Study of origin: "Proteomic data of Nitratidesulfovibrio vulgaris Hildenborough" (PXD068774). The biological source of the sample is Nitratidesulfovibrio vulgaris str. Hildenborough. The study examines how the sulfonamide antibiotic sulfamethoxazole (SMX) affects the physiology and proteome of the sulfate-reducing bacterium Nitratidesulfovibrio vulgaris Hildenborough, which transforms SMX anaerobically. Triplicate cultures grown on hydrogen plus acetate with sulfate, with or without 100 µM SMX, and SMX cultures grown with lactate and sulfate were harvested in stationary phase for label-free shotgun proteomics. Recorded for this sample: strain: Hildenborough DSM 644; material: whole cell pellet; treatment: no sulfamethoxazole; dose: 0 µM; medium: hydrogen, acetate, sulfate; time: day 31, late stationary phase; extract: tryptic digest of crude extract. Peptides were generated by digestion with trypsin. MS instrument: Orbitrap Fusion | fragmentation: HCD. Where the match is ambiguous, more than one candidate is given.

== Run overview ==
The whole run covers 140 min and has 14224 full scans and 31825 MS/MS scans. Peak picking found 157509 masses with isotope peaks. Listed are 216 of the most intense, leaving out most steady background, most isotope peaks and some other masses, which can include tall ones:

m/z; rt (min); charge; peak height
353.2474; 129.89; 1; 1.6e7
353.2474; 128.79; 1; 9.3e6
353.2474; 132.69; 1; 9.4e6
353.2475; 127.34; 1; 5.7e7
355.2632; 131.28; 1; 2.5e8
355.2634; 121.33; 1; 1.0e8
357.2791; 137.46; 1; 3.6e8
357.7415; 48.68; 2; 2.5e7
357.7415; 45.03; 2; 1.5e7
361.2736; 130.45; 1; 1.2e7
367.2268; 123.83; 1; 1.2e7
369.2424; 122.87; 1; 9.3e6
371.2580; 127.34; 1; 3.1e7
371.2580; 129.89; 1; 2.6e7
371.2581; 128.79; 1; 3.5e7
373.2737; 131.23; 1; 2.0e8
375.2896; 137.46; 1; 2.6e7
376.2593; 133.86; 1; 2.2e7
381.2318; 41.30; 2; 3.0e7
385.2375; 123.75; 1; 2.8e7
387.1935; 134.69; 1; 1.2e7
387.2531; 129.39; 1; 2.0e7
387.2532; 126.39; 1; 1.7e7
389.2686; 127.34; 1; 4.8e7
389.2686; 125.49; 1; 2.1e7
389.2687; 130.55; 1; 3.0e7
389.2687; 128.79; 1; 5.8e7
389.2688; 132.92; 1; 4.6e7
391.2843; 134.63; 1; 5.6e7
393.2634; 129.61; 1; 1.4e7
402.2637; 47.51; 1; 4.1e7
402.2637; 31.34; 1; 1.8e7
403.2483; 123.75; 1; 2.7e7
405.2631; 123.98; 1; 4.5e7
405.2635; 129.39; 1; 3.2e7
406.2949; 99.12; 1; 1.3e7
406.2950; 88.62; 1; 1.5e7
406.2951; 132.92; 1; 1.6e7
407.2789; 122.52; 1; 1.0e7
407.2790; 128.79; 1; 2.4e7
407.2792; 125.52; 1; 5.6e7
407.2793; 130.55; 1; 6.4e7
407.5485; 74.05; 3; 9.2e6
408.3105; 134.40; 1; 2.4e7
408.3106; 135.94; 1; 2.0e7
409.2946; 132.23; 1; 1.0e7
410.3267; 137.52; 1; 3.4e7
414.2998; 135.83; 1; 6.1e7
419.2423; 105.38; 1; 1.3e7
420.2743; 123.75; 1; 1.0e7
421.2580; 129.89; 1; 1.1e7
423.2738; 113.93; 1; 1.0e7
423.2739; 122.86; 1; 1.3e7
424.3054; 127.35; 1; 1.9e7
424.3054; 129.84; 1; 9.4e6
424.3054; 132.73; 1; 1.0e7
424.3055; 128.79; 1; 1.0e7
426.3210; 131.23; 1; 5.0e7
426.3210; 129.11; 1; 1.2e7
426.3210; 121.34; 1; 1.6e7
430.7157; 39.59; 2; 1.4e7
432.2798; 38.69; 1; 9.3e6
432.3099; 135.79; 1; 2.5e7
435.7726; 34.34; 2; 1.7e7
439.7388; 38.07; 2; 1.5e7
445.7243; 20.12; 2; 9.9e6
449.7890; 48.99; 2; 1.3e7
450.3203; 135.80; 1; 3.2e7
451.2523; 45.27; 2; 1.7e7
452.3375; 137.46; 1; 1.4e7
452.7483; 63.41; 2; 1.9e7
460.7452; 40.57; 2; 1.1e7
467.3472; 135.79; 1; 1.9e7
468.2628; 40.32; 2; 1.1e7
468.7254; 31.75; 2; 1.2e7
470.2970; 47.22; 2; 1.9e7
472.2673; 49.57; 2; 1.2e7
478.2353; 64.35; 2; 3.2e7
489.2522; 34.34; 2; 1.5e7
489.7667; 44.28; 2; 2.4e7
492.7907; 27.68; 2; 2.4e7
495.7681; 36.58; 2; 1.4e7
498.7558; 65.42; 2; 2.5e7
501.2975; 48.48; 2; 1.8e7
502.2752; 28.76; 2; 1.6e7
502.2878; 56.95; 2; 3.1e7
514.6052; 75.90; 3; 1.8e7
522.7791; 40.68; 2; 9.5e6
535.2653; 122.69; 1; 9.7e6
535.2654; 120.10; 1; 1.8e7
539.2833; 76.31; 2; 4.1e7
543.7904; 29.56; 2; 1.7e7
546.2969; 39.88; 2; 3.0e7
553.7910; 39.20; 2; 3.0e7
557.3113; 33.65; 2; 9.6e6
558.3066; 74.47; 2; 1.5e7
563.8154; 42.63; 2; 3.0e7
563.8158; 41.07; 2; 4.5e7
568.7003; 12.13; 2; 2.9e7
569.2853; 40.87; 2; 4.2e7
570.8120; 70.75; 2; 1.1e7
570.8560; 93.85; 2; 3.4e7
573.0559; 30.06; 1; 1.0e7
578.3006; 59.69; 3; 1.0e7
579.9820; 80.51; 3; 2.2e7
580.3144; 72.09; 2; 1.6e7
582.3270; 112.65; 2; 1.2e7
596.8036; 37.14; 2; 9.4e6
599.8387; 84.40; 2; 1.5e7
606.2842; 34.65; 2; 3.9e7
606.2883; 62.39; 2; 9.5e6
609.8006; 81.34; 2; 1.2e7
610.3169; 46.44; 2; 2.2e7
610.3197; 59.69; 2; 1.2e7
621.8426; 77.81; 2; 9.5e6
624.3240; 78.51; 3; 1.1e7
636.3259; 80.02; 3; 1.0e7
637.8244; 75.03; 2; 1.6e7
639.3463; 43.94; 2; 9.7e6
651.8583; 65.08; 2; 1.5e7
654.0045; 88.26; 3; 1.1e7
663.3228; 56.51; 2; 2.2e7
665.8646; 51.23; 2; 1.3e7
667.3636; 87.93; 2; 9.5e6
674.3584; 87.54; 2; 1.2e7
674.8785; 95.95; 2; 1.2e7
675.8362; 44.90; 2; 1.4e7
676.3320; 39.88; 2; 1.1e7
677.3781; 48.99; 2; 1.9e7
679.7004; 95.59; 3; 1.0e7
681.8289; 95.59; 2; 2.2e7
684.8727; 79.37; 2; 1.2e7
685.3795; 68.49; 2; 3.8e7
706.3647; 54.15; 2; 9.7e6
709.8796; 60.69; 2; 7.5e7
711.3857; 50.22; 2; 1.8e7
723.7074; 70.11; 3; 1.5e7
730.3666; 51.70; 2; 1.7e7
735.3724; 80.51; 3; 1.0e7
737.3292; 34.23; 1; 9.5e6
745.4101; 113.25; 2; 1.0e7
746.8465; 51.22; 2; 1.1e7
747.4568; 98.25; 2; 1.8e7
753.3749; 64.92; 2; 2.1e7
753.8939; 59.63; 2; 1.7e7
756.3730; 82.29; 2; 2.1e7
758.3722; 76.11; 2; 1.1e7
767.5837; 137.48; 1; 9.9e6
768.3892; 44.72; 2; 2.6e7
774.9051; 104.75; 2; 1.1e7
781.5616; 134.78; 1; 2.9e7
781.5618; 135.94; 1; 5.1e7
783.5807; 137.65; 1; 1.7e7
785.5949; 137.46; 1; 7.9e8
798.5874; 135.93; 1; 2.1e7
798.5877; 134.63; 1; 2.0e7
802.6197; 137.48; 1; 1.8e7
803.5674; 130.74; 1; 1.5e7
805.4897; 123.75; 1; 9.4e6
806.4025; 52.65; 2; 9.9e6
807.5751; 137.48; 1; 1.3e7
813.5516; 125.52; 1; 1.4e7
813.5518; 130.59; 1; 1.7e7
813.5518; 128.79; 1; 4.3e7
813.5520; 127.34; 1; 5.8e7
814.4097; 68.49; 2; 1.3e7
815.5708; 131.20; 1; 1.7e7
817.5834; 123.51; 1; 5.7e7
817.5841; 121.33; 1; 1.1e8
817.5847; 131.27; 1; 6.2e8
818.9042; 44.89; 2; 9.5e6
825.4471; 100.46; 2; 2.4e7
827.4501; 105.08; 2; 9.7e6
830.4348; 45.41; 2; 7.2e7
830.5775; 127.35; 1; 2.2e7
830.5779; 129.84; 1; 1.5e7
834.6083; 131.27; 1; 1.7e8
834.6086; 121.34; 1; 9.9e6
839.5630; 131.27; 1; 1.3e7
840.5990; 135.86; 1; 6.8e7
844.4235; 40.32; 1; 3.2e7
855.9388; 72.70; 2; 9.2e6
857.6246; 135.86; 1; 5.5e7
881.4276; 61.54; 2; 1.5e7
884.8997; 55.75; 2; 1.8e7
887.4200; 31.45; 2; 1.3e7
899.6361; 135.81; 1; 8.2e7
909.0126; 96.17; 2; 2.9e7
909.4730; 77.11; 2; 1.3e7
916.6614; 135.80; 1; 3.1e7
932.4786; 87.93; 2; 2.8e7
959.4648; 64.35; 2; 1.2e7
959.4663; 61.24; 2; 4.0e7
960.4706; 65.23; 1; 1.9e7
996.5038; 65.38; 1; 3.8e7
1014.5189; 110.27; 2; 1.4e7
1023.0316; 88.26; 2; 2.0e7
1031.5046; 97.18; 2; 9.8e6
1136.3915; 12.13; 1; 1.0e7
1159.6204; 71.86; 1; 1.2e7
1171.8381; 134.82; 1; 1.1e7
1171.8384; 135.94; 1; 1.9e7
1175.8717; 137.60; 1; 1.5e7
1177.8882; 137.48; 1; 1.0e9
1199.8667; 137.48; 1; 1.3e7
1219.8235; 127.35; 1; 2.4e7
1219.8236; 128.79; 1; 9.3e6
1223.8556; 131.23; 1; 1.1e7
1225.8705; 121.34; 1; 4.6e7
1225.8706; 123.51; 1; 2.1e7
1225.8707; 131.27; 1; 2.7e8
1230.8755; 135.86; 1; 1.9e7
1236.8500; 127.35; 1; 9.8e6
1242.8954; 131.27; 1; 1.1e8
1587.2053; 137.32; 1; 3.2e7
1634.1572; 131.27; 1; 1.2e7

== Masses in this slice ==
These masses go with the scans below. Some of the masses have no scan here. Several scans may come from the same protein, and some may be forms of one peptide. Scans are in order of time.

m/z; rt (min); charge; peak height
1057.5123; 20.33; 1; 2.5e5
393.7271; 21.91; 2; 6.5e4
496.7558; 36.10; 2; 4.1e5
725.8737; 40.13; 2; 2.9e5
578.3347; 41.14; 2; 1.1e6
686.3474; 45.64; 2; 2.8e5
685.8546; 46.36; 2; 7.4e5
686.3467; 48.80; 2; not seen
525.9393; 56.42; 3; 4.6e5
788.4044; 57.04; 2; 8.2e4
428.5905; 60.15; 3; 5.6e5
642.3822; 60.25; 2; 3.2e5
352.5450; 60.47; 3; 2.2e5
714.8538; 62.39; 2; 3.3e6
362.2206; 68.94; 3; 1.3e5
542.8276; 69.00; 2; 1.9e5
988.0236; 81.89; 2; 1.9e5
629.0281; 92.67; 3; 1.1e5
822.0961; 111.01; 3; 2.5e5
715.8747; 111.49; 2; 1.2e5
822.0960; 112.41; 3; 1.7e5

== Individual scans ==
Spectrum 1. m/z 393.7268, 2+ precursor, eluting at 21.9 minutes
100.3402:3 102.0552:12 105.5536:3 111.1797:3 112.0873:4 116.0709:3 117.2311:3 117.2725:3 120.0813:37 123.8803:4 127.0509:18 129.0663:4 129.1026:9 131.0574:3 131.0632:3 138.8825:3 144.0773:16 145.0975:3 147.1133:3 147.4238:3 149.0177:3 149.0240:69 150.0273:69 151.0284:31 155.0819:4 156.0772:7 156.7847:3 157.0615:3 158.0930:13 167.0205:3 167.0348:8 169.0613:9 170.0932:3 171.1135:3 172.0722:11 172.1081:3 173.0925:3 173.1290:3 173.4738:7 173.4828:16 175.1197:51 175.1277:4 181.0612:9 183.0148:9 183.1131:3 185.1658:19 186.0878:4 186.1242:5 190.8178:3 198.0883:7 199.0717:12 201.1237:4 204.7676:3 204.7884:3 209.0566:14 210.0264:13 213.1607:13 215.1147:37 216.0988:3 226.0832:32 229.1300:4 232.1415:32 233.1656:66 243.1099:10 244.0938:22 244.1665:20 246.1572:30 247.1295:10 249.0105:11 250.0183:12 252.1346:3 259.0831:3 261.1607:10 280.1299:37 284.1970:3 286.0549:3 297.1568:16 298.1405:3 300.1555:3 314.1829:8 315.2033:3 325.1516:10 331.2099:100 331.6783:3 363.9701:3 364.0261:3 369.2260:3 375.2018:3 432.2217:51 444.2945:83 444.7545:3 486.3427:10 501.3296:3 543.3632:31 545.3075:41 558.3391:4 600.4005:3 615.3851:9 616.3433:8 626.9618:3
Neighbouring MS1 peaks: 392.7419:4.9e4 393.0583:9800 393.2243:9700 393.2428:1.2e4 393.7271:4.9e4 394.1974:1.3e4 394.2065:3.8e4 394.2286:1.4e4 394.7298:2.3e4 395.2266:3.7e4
Peak identities:
- y1 +R, 175.1197
- y2 +G, 232.1415
- y3 +V, 331.2099
- y4 +I, 444.2945
- y5 +V, 543.3632
- b2 +EN, 244.0938
- y1-17, 158.0930
- y2-17, 215.1147
- y3-17, 314.1829
- b2-18, 226.0832
- b3-18, 325.1516
- a1, 102.0552
- a2, 216.0988
- immonium R-17, 112.0873
Likeliest peptide: ENVIVGR
Confidence: 0.80
Source protein: DNA-directed RNA polymerase subunit beta' (rpoC, Q727C6), if the peptide is right

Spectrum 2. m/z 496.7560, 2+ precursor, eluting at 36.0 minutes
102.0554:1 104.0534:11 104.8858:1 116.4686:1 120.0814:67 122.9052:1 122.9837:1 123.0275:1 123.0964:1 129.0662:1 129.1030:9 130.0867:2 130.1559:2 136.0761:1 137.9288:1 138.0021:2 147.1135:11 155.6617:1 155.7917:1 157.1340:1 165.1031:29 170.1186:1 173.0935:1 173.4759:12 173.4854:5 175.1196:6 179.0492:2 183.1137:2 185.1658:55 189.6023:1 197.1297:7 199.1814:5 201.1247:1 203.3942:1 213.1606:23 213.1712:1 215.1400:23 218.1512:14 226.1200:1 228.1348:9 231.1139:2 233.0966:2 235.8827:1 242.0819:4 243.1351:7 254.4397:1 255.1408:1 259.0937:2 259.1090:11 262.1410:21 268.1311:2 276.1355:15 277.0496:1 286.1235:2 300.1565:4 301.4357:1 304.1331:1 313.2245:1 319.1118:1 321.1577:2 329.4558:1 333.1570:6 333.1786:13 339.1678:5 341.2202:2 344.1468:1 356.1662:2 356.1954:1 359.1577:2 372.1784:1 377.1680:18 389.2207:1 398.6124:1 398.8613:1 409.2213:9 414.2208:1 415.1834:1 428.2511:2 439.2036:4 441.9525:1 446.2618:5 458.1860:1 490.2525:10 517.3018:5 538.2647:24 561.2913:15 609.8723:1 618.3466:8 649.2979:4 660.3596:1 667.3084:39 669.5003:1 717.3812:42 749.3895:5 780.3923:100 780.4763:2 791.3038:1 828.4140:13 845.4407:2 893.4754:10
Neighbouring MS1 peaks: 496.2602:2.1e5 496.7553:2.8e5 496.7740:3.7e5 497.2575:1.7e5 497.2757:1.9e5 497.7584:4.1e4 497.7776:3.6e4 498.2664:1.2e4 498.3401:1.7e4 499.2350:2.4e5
Peak identities:
- y1 +K, 147.1135
- y2 +D, 262.1410
- y3 +D, 377.1680
- y4 +I, 490.2525
- y5 +A, 561.2913
- y6 +V, 660.3596
- y7 +G, 717.3812
- y8 +Q, 845.4407
- b2 +FQ, 276.1355
- b3 +G, 333.1570
- y1-18, 129.1030
- y1-17, 130.0867
- y3-18, 359.1577
- y8-17, 828.4140
- b2-17, 259.1090
- GVA internal, 228.1348
- AID internal, 300.1565
- GVAI internal, 341.2202
- IDD internal, 344.1468
- QGVA internal, 356.1954
- AIDD internal, 415.1834
- immonium F, 120.0814
Likeliest peptide: FQGVAIDDK
Confidence: 0.99
Source protein: DNA-directed RNA polymerase subunit beta' (rpoC, Q727C6)
Another precursor seems to contribute: VIIEEAYR (2+, m/z 496.77): y1 175.1196, b2 213.1606, y3 409.2213, y4 538.2647, y5 667.3084, y6 780.3923, y7 893.4754

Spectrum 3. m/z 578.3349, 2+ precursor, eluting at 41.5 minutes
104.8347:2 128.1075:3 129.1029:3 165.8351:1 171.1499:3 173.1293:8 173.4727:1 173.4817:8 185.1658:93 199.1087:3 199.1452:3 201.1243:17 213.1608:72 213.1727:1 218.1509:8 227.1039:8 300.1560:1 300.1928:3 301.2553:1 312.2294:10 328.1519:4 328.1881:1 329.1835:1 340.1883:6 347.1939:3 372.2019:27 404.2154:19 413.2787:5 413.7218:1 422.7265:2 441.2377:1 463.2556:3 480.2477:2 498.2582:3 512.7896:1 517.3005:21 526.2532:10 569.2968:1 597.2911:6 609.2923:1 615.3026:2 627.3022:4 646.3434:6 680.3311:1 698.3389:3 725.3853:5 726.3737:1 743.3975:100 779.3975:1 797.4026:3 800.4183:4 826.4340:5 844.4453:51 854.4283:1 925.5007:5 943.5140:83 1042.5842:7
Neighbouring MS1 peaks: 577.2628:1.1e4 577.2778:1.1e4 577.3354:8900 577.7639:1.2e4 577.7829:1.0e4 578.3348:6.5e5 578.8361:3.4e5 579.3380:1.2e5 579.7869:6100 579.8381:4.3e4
Peak identities:
- y2 +AK, 218.1509
- y3 +E, 347.1939
- y4 +G, 404.2154
- y5 +I, 517.3005
- y6 +E, 646.3434
- y7 +P, 743.3975
- y7(2+), 372.2019
- y8 +T, 844.4453
- y8(2+), 422.7265
- y9 +V, 943.5140
- y10 +V, 1042.5842
- b2 +LV, 213.1608
- b3 +V, 312.2294
- b4 +T, 413.2787
- y1-18, 129.1029
- y2-17, 201.1243
- y3-18, 329.1835
- y7-18, 725.3853
- y7-17, 726.3737
- y8-18, 826.4340
- y8-18(2+), 413.7218
- y9-18, 925.5007
- y9-18(2+), 463.2556
- y10-18(2+), 512.7896
- a2, 185.1658
- VV-28 internal, 171.1499
- TP internal, 199.1087
- VV internal, 199.1452
- PE internal, 227.1039
- EIG internal, 300.1560
- VVT internal, 300.1928
- TPE internal, 328.1519
- PEI internal, 340.1883
- TPEI internal, 441.2377
- PEIGE internal, 526.2532
- PEIGEA internal, 597.2911
Likeliest peptide: LVVTPEIGEAK
Confidence: 0.99
Source protein: DNA-directed RNA polymerase subunit beta' (rpoC, Q727C6)

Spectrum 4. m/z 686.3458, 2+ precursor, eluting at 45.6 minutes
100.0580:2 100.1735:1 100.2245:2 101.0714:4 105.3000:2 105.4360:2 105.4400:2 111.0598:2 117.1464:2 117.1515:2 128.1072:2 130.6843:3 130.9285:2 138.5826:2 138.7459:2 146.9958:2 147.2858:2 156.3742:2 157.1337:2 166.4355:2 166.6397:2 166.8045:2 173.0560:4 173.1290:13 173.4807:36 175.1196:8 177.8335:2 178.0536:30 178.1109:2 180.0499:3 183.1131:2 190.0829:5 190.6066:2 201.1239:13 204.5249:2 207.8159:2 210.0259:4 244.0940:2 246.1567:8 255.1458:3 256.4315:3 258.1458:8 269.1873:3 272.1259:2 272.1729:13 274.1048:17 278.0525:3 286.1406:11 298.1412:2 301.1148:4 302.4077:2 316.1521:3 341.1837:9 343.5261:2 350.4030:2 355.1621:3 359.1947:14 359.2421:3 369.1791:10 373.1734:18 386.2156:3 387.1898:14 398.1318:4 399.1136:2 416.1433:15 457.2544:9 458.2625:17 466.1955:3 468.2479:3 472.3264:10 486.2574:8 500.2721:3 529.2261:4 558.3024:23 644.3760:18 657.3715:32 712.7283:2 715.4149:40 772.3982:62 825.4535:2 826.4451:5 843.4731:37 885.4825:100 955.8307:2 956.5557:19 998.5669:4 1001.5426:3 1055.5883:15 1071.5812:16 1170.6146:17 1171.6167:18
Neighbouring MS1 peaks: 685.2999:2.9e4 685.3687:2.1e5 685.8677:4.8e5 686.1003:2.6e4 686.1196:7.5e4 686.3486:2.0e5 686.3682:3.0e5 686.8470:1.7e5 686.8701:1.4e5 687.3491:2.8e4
Peak identities:
- y1 +R, 175.1196
- y2 +A, 246.1567
- y3 +I, 359.2421
- y4 +I, 472.3264
- y6 +GD, 644.3760
- y7 +A, 715.4149
- y8 +Q, 843.4731
- y9 +L, 956.5557
- y10 +D, 1071.5812
- b2 +N[+0.9840]G, 173.0560
- b3 +Q, 301.1148
- b4 +D, 416.1433
- b5 +L, 529.2261
- y8-18, 825.4535
- y8-17, 826.4451
- b4-18, 398.1318
- b4-17, 399.1136
- AGD internal, 244.0940
- GDI internal, 286.1406
- immonium Q, 101.0714
Likeliest peptide: N[+0.9840]GQDLQAGDIIAR
Confidence: 0.98
Source protein: DNA-directed RNA polymerase subunit beta' (rpoC, Q727C6)

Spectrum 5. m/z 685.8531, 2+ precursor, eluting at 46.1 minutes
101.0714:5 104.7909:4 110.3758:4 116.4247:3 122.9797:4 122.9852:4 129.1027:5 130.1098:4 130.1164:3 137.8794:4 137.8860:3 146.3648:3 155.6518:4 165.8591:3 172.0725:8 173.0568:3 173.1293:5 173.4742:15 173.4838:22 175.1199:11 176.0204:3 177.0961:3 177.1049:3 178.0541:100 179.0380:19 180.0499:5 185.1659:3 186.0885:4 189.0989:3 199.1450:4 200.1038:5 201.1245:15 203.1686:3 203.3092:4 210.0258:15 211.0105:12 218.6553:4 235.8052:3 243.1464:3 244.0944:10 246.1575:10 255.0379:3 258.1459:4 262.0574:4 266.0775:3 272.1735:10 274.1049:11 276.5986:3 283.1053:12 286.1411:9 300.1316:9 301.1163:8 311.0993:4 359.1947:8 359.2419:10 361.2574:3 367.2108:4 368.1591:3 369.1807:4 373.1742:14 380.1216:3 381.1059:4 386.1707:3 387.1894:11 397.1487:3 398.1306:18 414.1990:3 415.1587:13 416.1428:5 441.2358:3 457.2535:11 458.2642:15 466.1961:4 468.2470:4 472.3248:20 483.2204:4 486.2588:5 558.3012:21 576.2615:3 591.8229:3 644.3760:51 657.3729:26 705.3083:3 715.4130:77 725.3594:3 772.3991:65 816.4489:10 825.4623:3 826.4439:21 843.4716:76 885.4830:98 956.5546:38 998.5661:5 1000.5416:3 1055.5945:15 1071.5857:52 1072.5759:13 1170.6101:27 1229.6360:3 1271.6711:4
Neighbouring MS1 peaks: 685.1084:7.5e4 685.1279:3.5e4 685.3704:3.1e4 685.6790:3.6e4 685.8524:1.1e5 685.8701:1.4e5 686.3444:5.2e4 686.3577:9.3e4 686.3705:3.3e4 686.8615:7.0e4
Against scan 4, this peptide measures about 0.99 Da lighter. Shared peaks include that scan's y2, y3, y4, y6, y7, y8, y9 and y10. Shifted by that mass: that scan's b2 to 172.0725, b3 to 300.1316, b4 to 415.1587.
Peak identities:
- y1 +R, 175.1199
- y2 +A, 246.1575
- y3 +I, 359.2419
- y4 +I, 472.3248
- y6 +GD, 644.3760
- y7 +A, 715.4130
- y8 +Q, 843.4716
- y9 +L, 956.5546
- y10 +D, 1071.5857
- b2 +NG, 172.0725
- b3 +Q, 300.1316
- b4 +D, 415.1587
- y8-18, 825.4623
- y8-17, 826.4439
- b3-17, 283.1053
- b4-18, 397.1487
- b4-17, 398.1306
- AGD internal, 244.0944
- GDI internal, 286.1411
- GQD internal, 301.1163
- GQDL internal, 414.1990
- immonium Q, 101.0714
Likeliest peptide: NGQDLQAGDIIAR
Confidence: 0.99
Source protein: DNA-directed RNA polymerase subunit beta' (rpoC, Q727C6)
Another precursor seems to contribute: AAGADVAGAEELVAK (2+, m/z 686.36): b3 200.1038, b5 386.1707, y8 816.4489, y13 1229.6360

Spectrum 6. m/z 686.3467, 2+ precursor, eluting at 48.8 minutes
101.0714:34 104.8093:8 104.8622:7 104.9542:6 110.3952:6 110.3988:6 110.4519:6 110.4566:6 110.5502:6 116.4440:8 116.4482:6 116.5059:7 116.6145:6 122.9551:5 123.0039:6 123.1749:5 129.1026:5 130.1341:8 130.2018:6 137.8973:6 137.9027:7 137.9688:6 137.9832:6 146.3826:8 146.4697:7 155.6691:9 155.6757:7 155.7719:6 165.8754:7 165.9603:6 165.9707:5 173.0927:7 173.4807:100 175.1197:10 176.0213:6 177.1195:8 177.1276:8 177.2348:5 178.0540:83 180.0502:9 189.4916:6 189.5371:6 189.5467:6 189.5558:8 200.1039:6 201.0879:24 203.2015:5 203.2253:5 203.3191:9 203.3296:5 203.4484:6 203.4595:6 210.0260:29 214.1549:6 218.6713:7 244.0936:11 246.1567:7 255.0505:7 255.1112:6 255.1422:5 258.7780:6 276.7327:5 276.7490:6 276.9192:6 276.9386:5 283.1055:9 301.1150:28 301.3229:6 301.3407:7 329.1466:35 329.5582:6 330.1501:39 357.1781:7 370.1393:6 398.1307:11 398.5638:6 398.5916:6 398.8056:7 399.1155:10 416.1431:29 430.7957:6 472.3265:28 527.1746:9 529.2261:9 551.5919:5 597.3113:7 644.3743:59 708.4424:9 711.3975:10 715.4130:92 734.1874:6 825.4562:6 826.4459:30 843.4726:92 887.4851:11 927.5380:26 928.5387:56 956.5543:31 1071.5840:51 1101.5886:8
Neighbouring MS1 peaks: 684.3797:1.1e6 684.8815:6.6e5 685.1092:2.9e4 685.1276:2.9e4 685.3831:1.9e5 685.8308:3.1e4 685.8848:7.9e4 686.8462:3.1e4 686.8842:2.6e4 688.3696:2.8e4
The same precursor as scan 4, but 3 min later. Recurring here: that scan's y1, y2, y4, y6, y7, y8, y9 and y10.
Peak identities:
- y1 +R, 175.1197
- y2 +A, 246.1567
- y4 +II, 472.3265
- y6 +GD, 644.3743
- y7 +A, 715.4130
- y8 +Q, 843.4726
- y9 +L, 956.5543
- y10 +D, 1071.5840
- b3 +N[+0.9840]GQ, 301.1150
- b4 +D, 416.1431
- b5 +L, 529.2261
- y8-18, 825.4562
- y8-17, 826.4459
- b3-18, 283.1055
- b4-18, 398.1307
- b4-17, 399.1155
- AGD internal, 244.0936
- QDL internal, 357.1781
- immonium Q, 101.0714
Likeliest peptide: N[+0.9840]GQDLQAGDIIAR
Confidence: 0.98
Source protein: DNA-directed RNA polymerase subunit beta' (rpoC, Q727C6)

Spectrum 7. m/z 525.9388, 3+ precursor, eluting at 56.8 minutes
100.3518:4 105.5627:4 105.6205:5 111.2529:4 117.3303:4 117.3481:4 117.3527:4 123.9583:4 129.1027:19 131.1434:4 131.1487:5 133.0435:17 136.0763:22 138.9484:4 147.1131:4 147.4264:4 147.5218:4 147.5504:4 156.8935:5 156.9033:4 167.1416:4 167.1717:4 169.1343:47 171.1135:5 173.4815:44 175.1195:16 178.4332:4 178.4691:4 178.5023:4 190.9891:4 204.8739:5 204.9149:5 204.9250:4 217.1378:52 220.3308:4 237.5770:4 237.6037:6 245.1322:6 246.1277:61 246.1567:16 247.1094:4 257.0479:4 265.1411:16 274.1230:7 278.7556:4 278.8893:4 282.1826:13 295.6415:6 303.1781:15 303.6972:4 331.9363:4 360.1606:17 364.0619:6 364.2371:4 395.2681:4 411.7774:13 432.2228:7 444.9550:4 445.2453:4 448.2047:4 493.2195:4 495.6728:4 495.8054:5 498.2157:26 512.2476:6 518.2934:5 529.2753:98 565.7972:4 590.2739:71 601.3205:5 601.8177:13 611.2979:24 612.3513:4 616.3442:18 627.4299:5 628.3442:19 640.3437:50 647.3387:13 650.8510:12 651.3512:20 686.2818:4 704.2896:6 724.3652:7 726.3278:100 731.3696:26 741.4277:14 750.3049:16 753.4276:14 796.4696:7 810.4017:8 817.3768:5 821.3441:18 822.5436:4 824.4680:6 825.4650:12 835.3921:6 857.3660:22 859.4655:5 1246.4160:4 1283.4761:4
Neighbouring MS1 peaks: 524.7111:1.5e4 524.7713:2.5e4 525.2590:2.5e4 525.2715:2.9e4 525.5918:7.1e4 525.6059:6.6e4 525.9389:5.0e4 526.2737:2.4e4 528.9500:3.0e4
Peak identities:
- y1 +R, 175.1195
- y2 +Q, 303.1781
- y3 +E, 432.2228
- y4 +P, 529.2753
- y4(2+), 265.1411
- y5 +V, 628.3442
- y6 +L, 741.4277
- b7, 835.3921
- y4-17, 512.2476
- b6-18, 704.2896
- b7-18, 817.3768
- immonium Y, 136.0763
Likeliest peptide: EYVNTDILVPEQR
Confidence: 0.99
Source protein: DNA-directed RNA polymerase subunit beta' (rpoC, Q727C6)
Another precursor seems to contribute: SRGPEIIAC[+57.0215]PTC[+57.0215]GR (3+, m/z 525.26): y4 493.2195, y5 590.2739, b6 640.3437, y6 750.3049, b7 753.4276, y7 821.3441, b8 824.4680

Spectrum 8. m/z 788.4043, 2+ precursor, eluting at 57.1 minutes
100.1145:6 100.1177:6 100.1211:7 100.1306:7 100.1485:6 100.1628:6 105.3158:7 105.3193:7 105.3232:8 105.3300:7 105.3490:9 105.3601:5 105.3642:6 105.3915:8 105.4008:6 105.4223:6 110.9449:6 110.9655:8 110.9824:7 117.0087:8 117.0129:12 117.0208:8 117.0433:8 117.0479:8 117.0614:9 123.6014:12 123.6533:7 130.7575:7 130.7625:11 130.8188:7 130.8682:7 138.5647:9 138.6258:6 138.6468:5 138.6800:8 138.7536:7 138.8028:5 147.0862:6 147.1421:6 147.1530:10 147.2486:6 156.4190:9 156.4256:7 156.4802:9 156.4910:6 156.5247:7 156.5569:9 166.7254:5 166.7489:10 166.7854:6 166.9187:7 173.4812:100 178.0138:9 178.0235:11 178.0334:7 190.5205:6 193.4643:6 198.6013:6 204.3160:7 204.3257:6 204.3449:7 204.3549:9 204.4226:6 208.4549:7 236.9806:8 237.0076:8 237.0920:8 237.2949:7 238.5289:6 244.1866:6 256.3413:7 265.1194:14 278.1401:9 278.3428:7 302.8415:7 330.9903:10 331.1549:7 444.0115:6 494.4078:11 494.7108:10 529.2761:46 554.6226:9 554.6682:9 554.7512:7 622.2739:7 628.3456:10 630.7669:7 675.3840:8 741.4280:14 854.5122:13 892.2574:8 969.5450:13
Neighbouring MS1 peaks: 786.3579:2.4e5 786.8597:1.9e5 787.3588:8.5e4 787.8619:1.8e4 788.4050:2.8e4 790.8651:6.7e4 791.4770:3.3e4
Same neutral mass as scan 7, at another charge and at about the same time. The peaks in common include that scan's y4, y5 and y6.
Peak identities:
- y4, 529.2761
- y5 +V, 628.3456
- y6 +L, 741.4280
- y7 +I, 854.5122
- y8 +D, 969.5450
- a2, 265.1194
Likeliest peptide: EYVNTDILVPEQR
Confidence: 0.90
Source protein: DNA-directed RNA polymerase subunit beta' (rpoC, Q727C6)

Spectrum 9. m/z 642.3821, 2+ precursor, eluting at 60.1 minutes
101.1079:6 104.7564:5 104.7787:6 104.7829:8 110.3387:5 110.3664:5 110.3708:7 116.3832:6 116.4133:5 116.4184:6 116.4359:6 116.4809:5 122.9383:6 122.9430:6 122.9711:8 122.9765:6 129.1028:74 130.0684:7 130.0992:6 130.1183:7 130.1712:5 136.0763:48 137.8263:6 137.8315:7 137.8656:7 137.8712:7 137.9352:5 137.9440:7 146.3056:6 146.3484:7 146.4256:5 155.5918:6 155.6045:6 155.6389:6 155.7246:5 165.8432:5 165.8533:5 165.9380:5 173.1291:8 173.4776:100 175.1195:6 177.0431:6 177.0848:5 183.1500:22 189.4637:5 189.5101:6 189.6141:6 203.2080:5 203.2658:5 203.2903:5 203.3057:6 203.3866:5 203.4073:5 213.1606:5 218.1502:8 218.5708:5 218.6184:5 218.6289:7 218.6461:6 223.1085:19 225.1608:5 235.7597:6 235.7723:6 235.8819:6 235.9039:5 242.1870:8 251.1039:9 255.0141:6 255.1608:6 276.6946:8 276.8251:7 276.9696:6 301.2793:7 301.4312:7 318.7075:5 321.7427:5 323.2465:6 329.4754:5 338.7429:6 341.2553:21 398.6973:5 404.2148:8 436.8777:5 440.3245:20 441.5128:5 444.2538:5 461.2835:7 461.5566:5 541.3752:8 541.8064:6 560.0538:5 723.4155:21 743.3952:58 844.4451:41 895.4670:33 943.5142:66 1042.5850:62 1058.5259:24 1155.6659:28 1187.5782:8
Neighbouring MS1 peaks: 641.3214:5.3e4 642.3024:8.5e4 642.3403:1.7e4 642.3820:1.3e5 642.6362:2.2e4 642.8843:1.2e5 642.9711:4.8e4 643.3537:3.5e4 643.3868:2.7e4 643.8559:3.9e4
Against scan 3, this peptide measures about 128.09 Da heavier. Recurring here: that scan's y2, y4, y7, y8, y9 and y10. Shifted by that mass: scan 3's b2 to 341.2553 (b3 here), b3 to 440.3245 (b4 here), b4 to 541.3752 (b5 here).
Peak identities:
- y2 +AK, 218.1502
- y4 +GE, 404.2148
- y7 +PEI, 743.3952
- y8 +T, 844.4451
- y9 +V, 943.5142
- y10 +V, 1042.5850
- y11 +L, 1155.6659
- b2 +KL, 242.1870
- b3 +V, 341.2553
- b4 +V, 440.3245
- b5 +T, 541.3752
- y1-18, 129.1028
- b2-17, 225.1608
- b3-18, 323.2465
- a1, 101.1079
Likeliest peptide: KLVVTPEIGEAK
Confidence: 0.99
Source protein: DNA-directed RNA polymerase subunit beta' (rpoC, Q727C6)
Another precursor seems to contribute: YSISDTAEYGDYVTGKR (3+, m/z 642.30): y1 175.1195, b2 251.1039, y4 461.2835, y6 723.4155, y8 895.4670, y9 1058.5259, y10 1187.5782

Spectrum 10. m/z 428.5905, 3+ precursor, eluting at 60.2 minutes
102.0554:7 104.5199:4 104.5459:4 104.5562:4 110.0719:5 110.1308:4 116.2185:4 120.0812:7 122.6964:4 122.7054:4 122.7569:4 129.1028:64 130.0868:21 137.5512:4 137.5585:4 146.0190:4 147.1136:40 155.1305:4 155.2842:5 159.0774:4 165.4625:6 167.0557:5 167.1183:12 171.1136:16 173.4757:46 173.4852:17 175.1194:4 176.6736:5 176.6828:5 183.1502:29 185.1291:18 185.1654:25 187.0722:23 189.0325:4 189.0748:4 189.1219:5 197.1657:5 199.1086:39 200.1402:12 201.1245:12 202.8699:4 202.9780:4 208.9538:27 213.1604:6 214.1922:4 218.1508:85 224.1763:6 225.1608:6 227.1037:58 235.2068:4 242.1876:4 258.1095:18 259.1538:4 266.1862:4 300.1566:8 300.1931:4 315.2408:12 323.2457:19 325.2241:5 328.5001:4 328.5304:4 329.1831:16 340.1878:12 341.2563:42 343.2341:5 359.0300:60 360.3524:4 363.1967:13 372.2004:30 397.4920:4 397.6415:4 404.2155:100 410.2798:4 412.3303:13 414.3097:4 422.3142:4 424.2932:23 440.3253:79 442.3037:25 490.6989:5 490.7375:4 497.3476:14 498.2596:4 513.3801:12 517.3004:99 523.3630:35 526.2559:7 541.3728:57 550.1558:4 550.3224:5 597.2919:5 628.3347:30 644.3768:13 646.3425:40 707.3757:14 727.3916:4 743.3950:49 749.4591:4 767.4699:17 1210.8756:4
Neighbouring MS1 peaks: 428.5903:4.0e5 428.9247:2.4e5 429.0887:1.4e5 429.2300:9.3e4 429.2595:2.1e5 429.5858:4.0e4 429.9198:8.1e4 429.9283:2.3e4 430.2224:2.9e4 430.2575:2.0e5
Same neutral mass as scan 9, in a different charge state and at about the same time. Recurring here: that scan's b2, b3, b4, b5, y2, y4 and y7.
Peak identities:
- y1 +K, 147.1136
- y2 +A, 218.1508
- y4 +GE, 404.2155
- y5 +I, 517.3004
- y5(2+), 259.1538
- y6 +E, 646.3425
- y7 +P, 743.3950
- y7(2+), 372.2004
- b2 +KL, 242.1876
- b3 +V, 341.2563
- b4 +V, 440.3253
- b5 +T, 541.3728
- b7 +PE, 767.4699
- y1-18, 129.1028
- y1-17, 130.0868
- y2-18, 200.1402
- y2-17, 201.1245
- y3-18, 329.1831
- y6-18, 628.3347
- y7-18(2+), 363.1967
- b2-18, 224.1763
- b2-17, 225.1608
- b3-18, 323.2457
- b4-18, 422.3142
- b5-18, 523.3630
- b7-18, 749.4591
- a2, 214.1922
- a4, 412.3303
- a5, 513.3801
- GE-28 internal, 159.0774
- IG internal, 171.1136
- LV-28 internal, 185.1654
- GE internal, 187.0722
- TP internal, 199.1086
- LV internal, 213.1604
- PE internal, 227.1037
- GEA internal, 258.1095
- EIG internal, 300.1566
- VVT internal, 300.1931
- PEI internal, 340.1878
- PEIGE internal, 526.2559
- PEIGEA internal, 597.2919
- immonium E, 102.0554
Likeliest peptide: KLVVTPEIGEAK
Confidence: 0.99
Source protein: DNA-directed RNA polymerase subunit beta' (rpoC, Q727C6)

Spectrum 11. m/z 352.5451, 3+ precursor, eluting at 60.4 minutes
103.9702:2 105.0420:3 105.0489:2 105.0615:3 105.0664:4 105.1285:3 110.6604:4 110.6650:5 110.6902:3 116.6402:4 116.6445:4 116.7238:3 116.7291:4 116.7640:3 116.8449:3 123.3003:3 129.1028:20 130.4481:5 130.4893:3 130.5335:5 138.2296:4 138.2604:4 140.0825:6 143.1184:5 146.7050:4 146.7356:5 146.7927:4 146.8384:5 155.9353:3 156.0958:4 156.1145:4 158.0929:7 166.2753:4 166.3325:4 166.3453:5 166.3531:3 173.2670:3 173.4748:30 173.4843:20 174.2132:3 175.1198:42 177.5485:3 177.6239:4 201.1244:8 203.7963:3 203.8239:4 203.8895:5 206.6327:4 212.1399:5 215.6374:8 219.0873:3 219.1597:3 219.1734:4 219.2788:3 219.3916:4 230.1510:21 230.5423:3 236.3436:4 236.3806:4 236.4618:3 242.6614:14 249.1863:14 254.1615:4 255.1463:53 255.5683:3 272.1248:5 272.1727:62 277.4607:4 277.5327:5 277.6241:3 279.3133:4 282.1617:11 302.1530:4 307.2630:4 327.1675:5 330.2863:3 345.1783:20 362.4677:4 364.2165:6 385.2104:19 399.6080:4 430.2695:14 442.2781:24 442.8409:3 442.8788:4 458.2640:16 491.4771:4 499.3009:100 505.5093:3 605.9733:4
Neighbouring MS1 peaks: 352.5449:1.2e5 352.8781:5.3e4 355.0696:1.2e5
Peak identities:
- y1 +R, 175.1198
- y2 +P, 272.1727
- y4 +GL, 442.2781
- y5 +G, 499.3009
- b2 +TK, 230.1510
- b3 +D, 345.1783
- b4 +I, 458.2640
- y1-17, 158.0929
- y2-18, 254.1615
- y2-17, 255.1463
- b2-18, 212.1399
- b3-18, 327.1675
- a4, 430.2695
- DIVG internal, 385.2104
Likeliest peptide: TKDIVGGLPR
Confidence: 0.99
Source protein: DNA-directed RNA polymerase subunit beta' (rpoC, Q727C6)

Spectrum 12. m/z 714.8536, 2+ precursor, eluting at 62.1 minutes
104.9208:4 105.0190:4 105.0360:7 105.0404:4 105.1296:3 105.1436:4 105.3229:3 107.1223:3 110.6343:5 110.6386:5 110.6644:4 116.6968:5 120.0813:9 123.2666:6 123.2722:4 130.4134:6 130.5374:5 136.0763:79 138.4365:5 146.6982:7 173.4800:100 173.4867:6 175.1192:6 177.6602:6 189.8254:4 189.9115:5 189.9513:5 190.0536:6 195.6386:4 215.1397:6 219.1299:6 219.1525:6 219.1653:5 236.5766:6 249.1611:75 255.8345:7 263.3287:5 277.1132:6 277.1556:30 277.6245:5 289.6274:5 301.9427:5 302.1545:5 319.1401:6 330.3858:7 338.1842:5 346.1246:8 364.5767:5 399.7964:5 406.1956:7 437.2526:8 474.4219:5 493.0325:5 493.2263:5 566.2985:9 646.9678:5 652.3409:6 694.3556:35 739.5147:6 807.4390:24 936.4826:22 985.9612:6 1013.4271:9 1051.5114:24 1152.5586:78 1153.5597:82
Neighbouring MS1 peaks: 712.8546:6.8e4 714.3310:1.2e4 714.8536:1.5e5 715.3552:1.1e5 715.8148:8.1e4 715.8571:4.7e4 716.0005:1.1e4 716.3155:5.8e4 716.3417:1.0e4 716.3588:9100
Peak identities:
- y1 +R, 175.1192
- y2 +Y, 338.1842
- y3 +V, 437.2526
- y4 +E, 566.2985
- y5 +Q, 694.3556
- y6 +I, 807.4390
- y7 +E, 936.4826
- y8 +D, 1051.5114
- y9 +T, 1152.5586
- b2 +YL, 277.1556
- b4 +TD, 493.2263
- a2, 249.1611
- LT internal, 215.1397
- TDE internal, 346.1246
- immonium Y, 136.0763
- y9 iso1, 1153.5597
Likeliest peptide: YLTDEIQEVYR
Confidence: 0.99
Source protein: DNA-directed RNA polymerase subunit beta' (rpoC, Q727C6)

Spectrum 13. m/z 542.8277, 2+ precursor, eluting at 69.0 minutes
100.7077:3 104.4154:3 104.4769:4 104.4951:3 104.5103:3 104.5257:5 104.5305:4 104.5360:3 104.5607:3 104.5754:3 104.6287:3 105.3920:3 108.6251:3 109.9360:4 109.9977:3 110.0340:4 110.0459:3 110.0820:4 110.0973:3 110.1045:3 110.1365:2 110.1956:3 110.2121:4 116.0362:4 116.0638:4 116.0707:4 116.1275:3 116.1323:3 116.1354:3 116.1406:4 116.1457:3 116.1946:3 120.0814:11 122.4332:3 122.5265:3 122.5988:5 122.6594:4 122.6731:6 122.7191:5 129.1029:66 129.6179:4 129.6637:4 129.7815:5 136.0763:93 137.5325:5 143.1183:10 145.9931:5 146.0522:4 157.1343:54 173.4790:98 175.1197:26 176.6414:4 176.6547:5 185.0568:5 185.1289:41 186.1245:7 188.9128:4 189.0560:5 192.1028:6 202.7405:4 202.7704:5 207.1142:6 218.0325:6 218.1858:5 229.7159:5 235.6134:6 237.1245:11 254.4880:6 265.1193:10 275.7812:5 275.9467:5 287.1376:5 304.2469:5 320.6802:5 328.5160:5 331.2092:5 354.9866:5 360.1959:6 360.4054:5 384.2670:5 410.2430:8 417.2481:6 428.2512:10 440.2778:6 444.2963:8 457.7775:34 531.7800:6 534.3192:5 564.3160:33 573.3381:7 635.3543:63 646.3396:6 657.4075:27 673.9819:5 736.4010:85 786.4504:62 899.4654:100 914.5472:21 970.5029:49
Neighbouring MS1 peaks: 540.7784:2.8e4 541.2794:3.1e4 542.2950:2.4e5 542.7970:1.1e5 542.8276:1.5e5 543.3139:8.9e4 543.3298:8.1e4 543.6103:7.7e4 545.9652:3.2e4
Peak identities:
- y1 +R, 175.1197
- y3 +VG, 331.2092
- y4 +I, 444.2963
- y6 +NV, 657.4075
- y7 +E, 786.4504
- y8 +K, 914.5472
- y8(2+), 457.7775
- b4, 428.2512
- b4-18, 410.2430
- a2, 143.1183
- parent-17(2+), 534.3192
Likeliest peptide: GLKENVIVGR
Confidence: 0.99
Source protein: DNA-directed RNA polymerase subunit beta' (rpoC, Q727C6)
Another precursor seems to contribute: LAYTAFLER (2+, m/z 542.30): b2 185.1289, y3 417.2481, y4 564.3160, y5 635.3543, y6 736.4010, y7 899.4654, y8 970.5029

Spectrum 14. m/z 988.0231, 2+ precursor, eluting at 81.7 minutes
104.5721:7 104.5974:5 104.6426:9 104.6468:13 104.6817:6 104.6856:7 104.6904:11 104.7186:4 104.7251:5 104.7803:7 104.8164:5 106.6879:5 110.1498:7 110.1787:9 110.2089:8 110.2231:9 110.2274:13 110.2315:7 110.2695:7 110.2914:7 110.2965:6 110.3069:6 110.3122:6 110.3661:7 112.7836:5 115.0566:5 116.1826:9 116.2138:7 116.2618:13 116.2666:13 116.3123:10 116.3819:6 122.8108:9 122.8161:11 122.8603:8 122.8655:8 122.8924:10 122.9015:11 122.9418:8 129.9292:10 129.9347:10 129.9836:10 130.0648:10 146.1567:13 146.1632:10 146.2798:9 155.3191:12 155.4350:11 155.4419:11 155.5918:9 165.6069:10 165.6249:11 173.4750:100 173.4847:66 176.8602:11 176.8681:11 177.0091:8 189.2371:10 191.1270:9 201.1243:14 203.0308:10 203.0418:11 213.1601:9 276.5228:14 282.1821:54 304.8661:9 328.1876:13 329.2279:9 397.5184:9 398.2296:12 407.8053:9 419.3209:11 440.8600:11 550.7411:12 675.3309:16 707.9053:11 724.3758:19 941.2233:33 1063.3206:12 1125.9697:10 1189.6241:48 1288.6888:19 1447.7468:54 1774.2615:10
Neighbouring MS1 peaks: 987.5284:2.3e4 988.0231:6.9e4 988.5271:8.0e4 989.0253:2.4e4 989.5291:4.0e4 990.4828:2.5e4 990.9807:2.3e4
Peak identities:
- y6, 675.3309
- y14, 1447.7468
- y14(2+), 724.3758
- b2 +VT, 201.1243
- b3-18, 282.1821
Likeliest peptide: VTVLDPGGTTFLVGEQVDK
Confidence: 0.60
Source protein: DNA-directed RNA polymerase subunit beta' (rpoC, Q727C6), if the peptide is right

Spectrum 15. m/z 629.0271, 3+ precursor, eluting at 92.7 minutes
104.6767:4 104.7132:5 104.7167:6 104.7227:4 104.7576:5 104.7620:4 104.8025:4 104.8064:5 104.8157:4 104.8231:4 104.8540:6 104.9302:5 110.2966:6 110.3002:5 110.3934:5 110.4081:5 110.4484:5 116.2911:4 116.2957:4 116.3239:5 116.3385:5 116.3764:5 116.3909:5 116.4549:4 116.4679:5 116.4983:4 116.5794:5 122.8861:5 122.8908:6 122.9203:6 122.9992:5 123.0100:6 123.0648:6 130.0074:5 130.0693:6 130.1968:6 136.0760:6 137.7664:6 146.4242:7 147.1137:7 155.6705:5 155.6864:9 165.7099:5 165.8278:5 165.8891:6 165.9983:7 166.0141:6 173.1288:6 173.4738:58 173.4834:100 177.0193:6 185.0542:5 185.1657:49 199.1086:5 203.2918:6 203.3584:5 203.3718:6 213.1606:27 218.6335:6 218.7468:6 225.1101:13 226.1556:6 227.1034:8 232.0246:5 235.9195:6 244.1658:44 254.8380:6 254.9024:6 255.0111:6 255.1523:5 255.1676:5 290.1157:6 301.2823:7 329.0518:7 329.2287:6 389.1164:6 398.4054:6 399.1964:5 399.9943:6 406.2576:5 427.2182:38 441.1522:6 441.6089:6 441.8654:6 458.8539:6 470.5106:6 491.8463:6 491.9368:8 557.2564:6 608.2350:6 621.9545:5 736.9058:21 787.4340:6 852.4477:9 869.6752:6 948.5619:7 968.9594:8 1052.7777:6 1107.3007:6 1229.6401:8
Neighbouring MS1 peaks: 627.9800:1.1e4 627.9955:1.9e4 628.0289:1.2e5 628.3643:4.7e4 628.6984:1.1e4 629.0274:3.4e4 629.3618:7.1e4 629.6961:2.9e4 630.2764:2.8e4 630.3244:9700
Relative to scan 3, the neutral mass is about 729.40 Da heavier. Shared peaks include that scan's b2. Moved by the same mass, divided by the ion's charge: that scan's y7(2+) to 736.9058 (y13(2+) here), y8(2+) to 787.4340 (y14(2+) here).
Peak identities:
- y1 +K, 147.1137
- y2 +P, 244.1658
- y13(2+), 736.9058
- y14(2+) +T, 787.4340
- b2 +LV, 213.1606
- y2-18, 226.1556
- a2, 185.1657
- immonium Y, 136.0760
Likeliest peptide: LVVTPEIGEAKEYLVPK
Confidence: 0.90
Source protein: DNA-directed RNA polymerase subunit beta' (rpoC, Q727C6)

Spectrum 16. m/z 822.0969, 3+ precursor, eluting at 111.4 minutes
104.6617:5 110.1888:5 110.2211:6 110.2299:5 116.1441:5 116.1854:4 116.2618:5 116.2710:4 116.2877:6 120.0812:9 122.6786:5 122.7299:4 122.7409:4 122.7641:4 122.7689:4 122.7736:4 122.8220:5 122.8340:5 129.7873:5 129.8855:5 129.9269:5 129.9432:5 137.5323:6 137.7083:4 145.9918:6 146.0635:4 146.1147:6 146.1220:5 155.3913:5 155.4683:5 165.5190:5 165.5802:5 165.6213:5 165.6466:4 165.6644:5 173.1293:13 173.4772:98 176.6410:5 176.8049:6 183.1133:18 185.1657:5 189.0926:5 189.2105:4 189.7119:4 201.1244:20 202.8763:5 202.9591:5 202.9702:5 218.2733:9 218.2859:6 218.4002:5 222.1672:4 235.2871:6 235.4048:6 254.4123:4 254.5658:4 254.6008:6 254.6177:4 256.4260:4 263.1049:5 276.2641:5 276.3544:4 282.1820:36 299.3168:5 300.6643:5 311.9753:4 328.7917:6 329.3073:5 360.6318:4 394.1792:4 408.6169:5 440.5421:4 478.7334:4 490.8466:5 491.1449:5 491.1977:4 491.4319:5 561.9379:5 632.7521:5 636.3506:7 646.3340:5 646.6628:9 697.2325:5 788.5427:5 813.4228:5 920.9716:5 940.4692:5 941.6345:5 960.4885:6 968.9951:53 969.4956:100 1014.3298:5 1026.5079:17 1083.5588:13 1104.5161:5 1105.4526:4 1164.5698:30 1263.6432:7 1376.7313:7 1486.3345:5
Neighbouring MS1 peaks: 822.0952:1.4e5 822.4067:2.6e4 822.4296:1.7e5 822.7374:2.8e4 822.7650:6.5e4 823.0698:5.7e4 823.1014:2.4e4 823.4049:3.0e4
Peak identities:
- y5, 636.3506
- y10, 1164.5698
- y11 +V, 1263.6432
- y12 +L, 1376.7313
- y18(2+), 968.9951
- y19(2+) +D, 1026.5079
- b2 +VT, 201.1244
- y8-18, 960.4885
- b2-18, 183.1133
- b3-18, 282.1820
- a2, 173.1293
- immonium F, 120.0812
- y18(2+) iso1, 969.4956
Likeliest peptide: VTVLDPGGTTFLVGEQVDKGEFR
Confidence: 0.90
Source protein: DNA-directed RNA polymerase subunit beta' (rpoC, Q727C6)

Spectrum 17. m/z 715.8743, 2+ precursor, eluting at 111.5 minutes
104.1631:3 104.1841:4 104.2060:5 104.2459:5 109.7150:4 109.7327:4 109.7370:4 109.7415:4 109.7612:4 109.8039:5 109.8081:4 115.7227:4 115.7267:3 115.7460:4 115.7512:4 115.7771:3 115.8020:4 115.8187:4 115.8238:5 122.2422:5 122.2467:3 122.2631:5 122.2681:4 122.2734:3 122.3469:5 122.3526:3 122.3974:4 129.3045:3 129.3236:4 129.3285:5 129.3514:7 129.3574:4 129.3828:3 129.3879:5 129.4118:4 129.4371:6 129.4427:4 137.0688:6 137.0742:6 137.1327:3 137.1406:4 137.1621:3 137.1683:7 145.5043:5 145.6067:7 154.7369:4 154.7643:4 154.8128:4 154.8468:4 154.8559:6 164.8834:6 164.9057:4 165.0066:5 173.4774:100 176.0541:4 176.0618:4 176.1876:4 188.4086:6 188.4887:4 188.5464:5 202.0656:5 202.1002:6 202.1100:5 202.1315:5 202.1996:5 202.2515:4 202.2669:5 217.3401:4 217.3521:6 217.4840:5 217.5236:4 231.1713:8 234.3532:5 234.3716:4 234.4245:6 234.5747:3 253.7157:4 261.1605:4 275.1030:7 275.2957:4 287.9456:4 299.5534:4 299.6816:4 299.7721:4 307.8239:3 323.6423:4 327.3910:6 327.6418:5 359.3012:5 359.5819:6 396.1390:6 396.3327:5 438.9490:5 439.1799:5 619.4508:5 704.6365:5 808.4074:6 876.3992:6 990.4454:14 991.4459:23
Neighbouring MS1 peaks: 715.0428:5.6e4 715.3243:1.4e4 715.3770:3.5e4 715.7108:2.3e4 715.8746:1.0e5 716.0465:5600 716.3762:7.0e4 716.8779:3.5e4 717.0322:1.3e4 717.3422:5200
Peak identities:
- y2 +LV, 231.1713
- b2 +FL, 261.1605
- b7, 876.3992
- b8 +N, 990.4454
Likeliest peptide: FLEDLEENPLLV
Confidence: 0.45
Source protein: DNA-directed RNA polymerase subunit beta' (rpoC, Q727C6), if the peptide is right

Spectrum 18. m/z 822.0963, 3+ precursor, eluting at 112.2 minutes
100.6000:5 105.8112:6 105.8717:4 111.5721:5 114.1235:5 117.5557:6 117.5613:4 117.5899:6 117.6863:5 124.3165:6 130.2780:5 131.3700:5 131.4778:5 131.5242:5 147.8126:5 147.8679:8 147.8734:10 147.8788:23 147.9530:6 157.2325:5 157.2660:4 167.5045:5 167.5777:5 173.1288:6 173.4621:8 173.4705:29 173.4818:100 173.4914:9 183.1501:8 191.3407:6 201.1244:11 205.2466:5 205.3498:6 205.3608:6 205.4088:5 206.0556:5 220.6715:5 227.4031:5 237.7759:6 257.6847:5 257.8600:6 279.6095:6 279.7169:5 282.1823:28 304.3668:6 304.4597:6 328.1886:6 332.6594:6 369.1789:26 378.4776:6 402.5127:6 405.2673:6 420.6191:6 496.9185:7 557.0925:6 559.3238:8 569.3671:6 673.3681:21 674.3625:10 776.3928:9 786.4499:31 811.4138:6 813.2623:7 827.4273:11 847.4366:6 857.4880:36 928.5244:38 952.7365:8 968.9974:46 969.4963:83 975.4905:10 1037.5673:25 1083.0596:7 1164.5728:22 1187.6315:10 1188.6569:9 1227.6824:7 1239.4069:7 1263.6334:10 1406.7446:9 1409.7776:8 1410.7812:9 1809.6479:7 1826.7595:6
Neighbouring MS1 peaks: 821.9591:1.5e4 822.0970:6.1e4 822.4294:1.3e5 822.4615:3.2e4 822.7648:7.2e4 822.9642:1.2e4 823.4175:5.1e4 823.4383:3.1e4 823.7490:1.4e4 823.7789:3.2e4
Same precursor as scan 16. Shared peaks include that scan's b2, y10, y11 and y18(2+).
Peak identities:
- y10, 1164.5728
- y11 +V, 1263.6334
- y18(2+), 968.9974
- y20(2+) +LD, 1083.0596
- b2 +VT, 201.1244
- b3-18, 282.1823
- a2, 173.1288
- y18(2+) iso1, 969.4963
Likeliest peptide: VTVLDPGGTTFLVGEQVDKGEFR
Confidence: 0.60
Source protein: DNA-directed RNA polymerase subunit beta' (rpoC, Q727C6), if the peptide is right

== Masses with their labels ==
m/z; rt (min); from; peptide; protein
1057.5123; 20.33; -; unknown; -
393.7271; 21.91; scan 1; ENVIVGR (uncertain); rpoC, if the peptide is right
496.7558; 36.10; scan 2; FQGVAIDDK; rpoC
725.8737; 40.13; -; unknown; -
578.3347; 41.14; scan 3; LVVTPEIGEAK; rpoC
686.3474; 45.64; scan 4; N[+0.9840]GQDLQAGDIIAR; rpoC
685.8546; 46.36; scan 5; NGQDLQAGDIIAR; rpoC
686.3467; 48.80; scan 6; N[+0.9840]GQDLQAGDIIAR; rpoC
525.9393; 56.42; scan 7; EYVNTDILVPEQR; rpoC
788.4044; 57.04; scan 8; EYVNTDILVPEQR; rpoC
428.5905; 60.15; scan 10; KLVVTPEIGEAK; rpoC
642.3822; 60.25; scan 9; KLVVTPEIGEAK; rpoC
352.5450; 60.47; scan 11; TKDIVGGLPR; rpoC
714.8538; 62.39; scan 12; YLTDEIQEVYR; rpoC
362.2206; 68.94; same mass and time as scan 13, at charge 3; GLKENVIVGR; rpoC
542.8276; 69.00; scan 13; GLKENVIVGR; rpoC
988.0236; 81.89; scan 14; VTVLDPGGTTFLVGEQVDK (uncertain); rpoC, if the peptide is right
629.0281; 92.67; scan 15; LVVTPEIGEAKEYLVPK; rpoC
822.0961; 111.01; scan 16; VTVLDPGGTTFLVGEQVDKGEFR; rpoC
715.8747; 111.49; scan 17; FLEDLEENPLLV (only a guess); rpoC, if the peptide is right
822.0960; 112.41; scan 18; VTVLDPGGTTFLVGEQVDKGEFR (uncertain); rpoC, if the peptide is right

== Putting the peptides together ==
- Scans 2, 3, 4, 5, 6, 7, 8, 9, 10, 11, 12, 13, 15 and 16: 10 peptides of DNA-directed RNA polymerase subunit beta' (rpoC, Q727C6). These scans cover residues 1100-1112, 1120-1129, 1163-1180, 1220-1239, 1252-1274, 1334-1343 and 1353-1365 of its 1385 residues. Scans 1, 14, 17 and 18 may belong here too.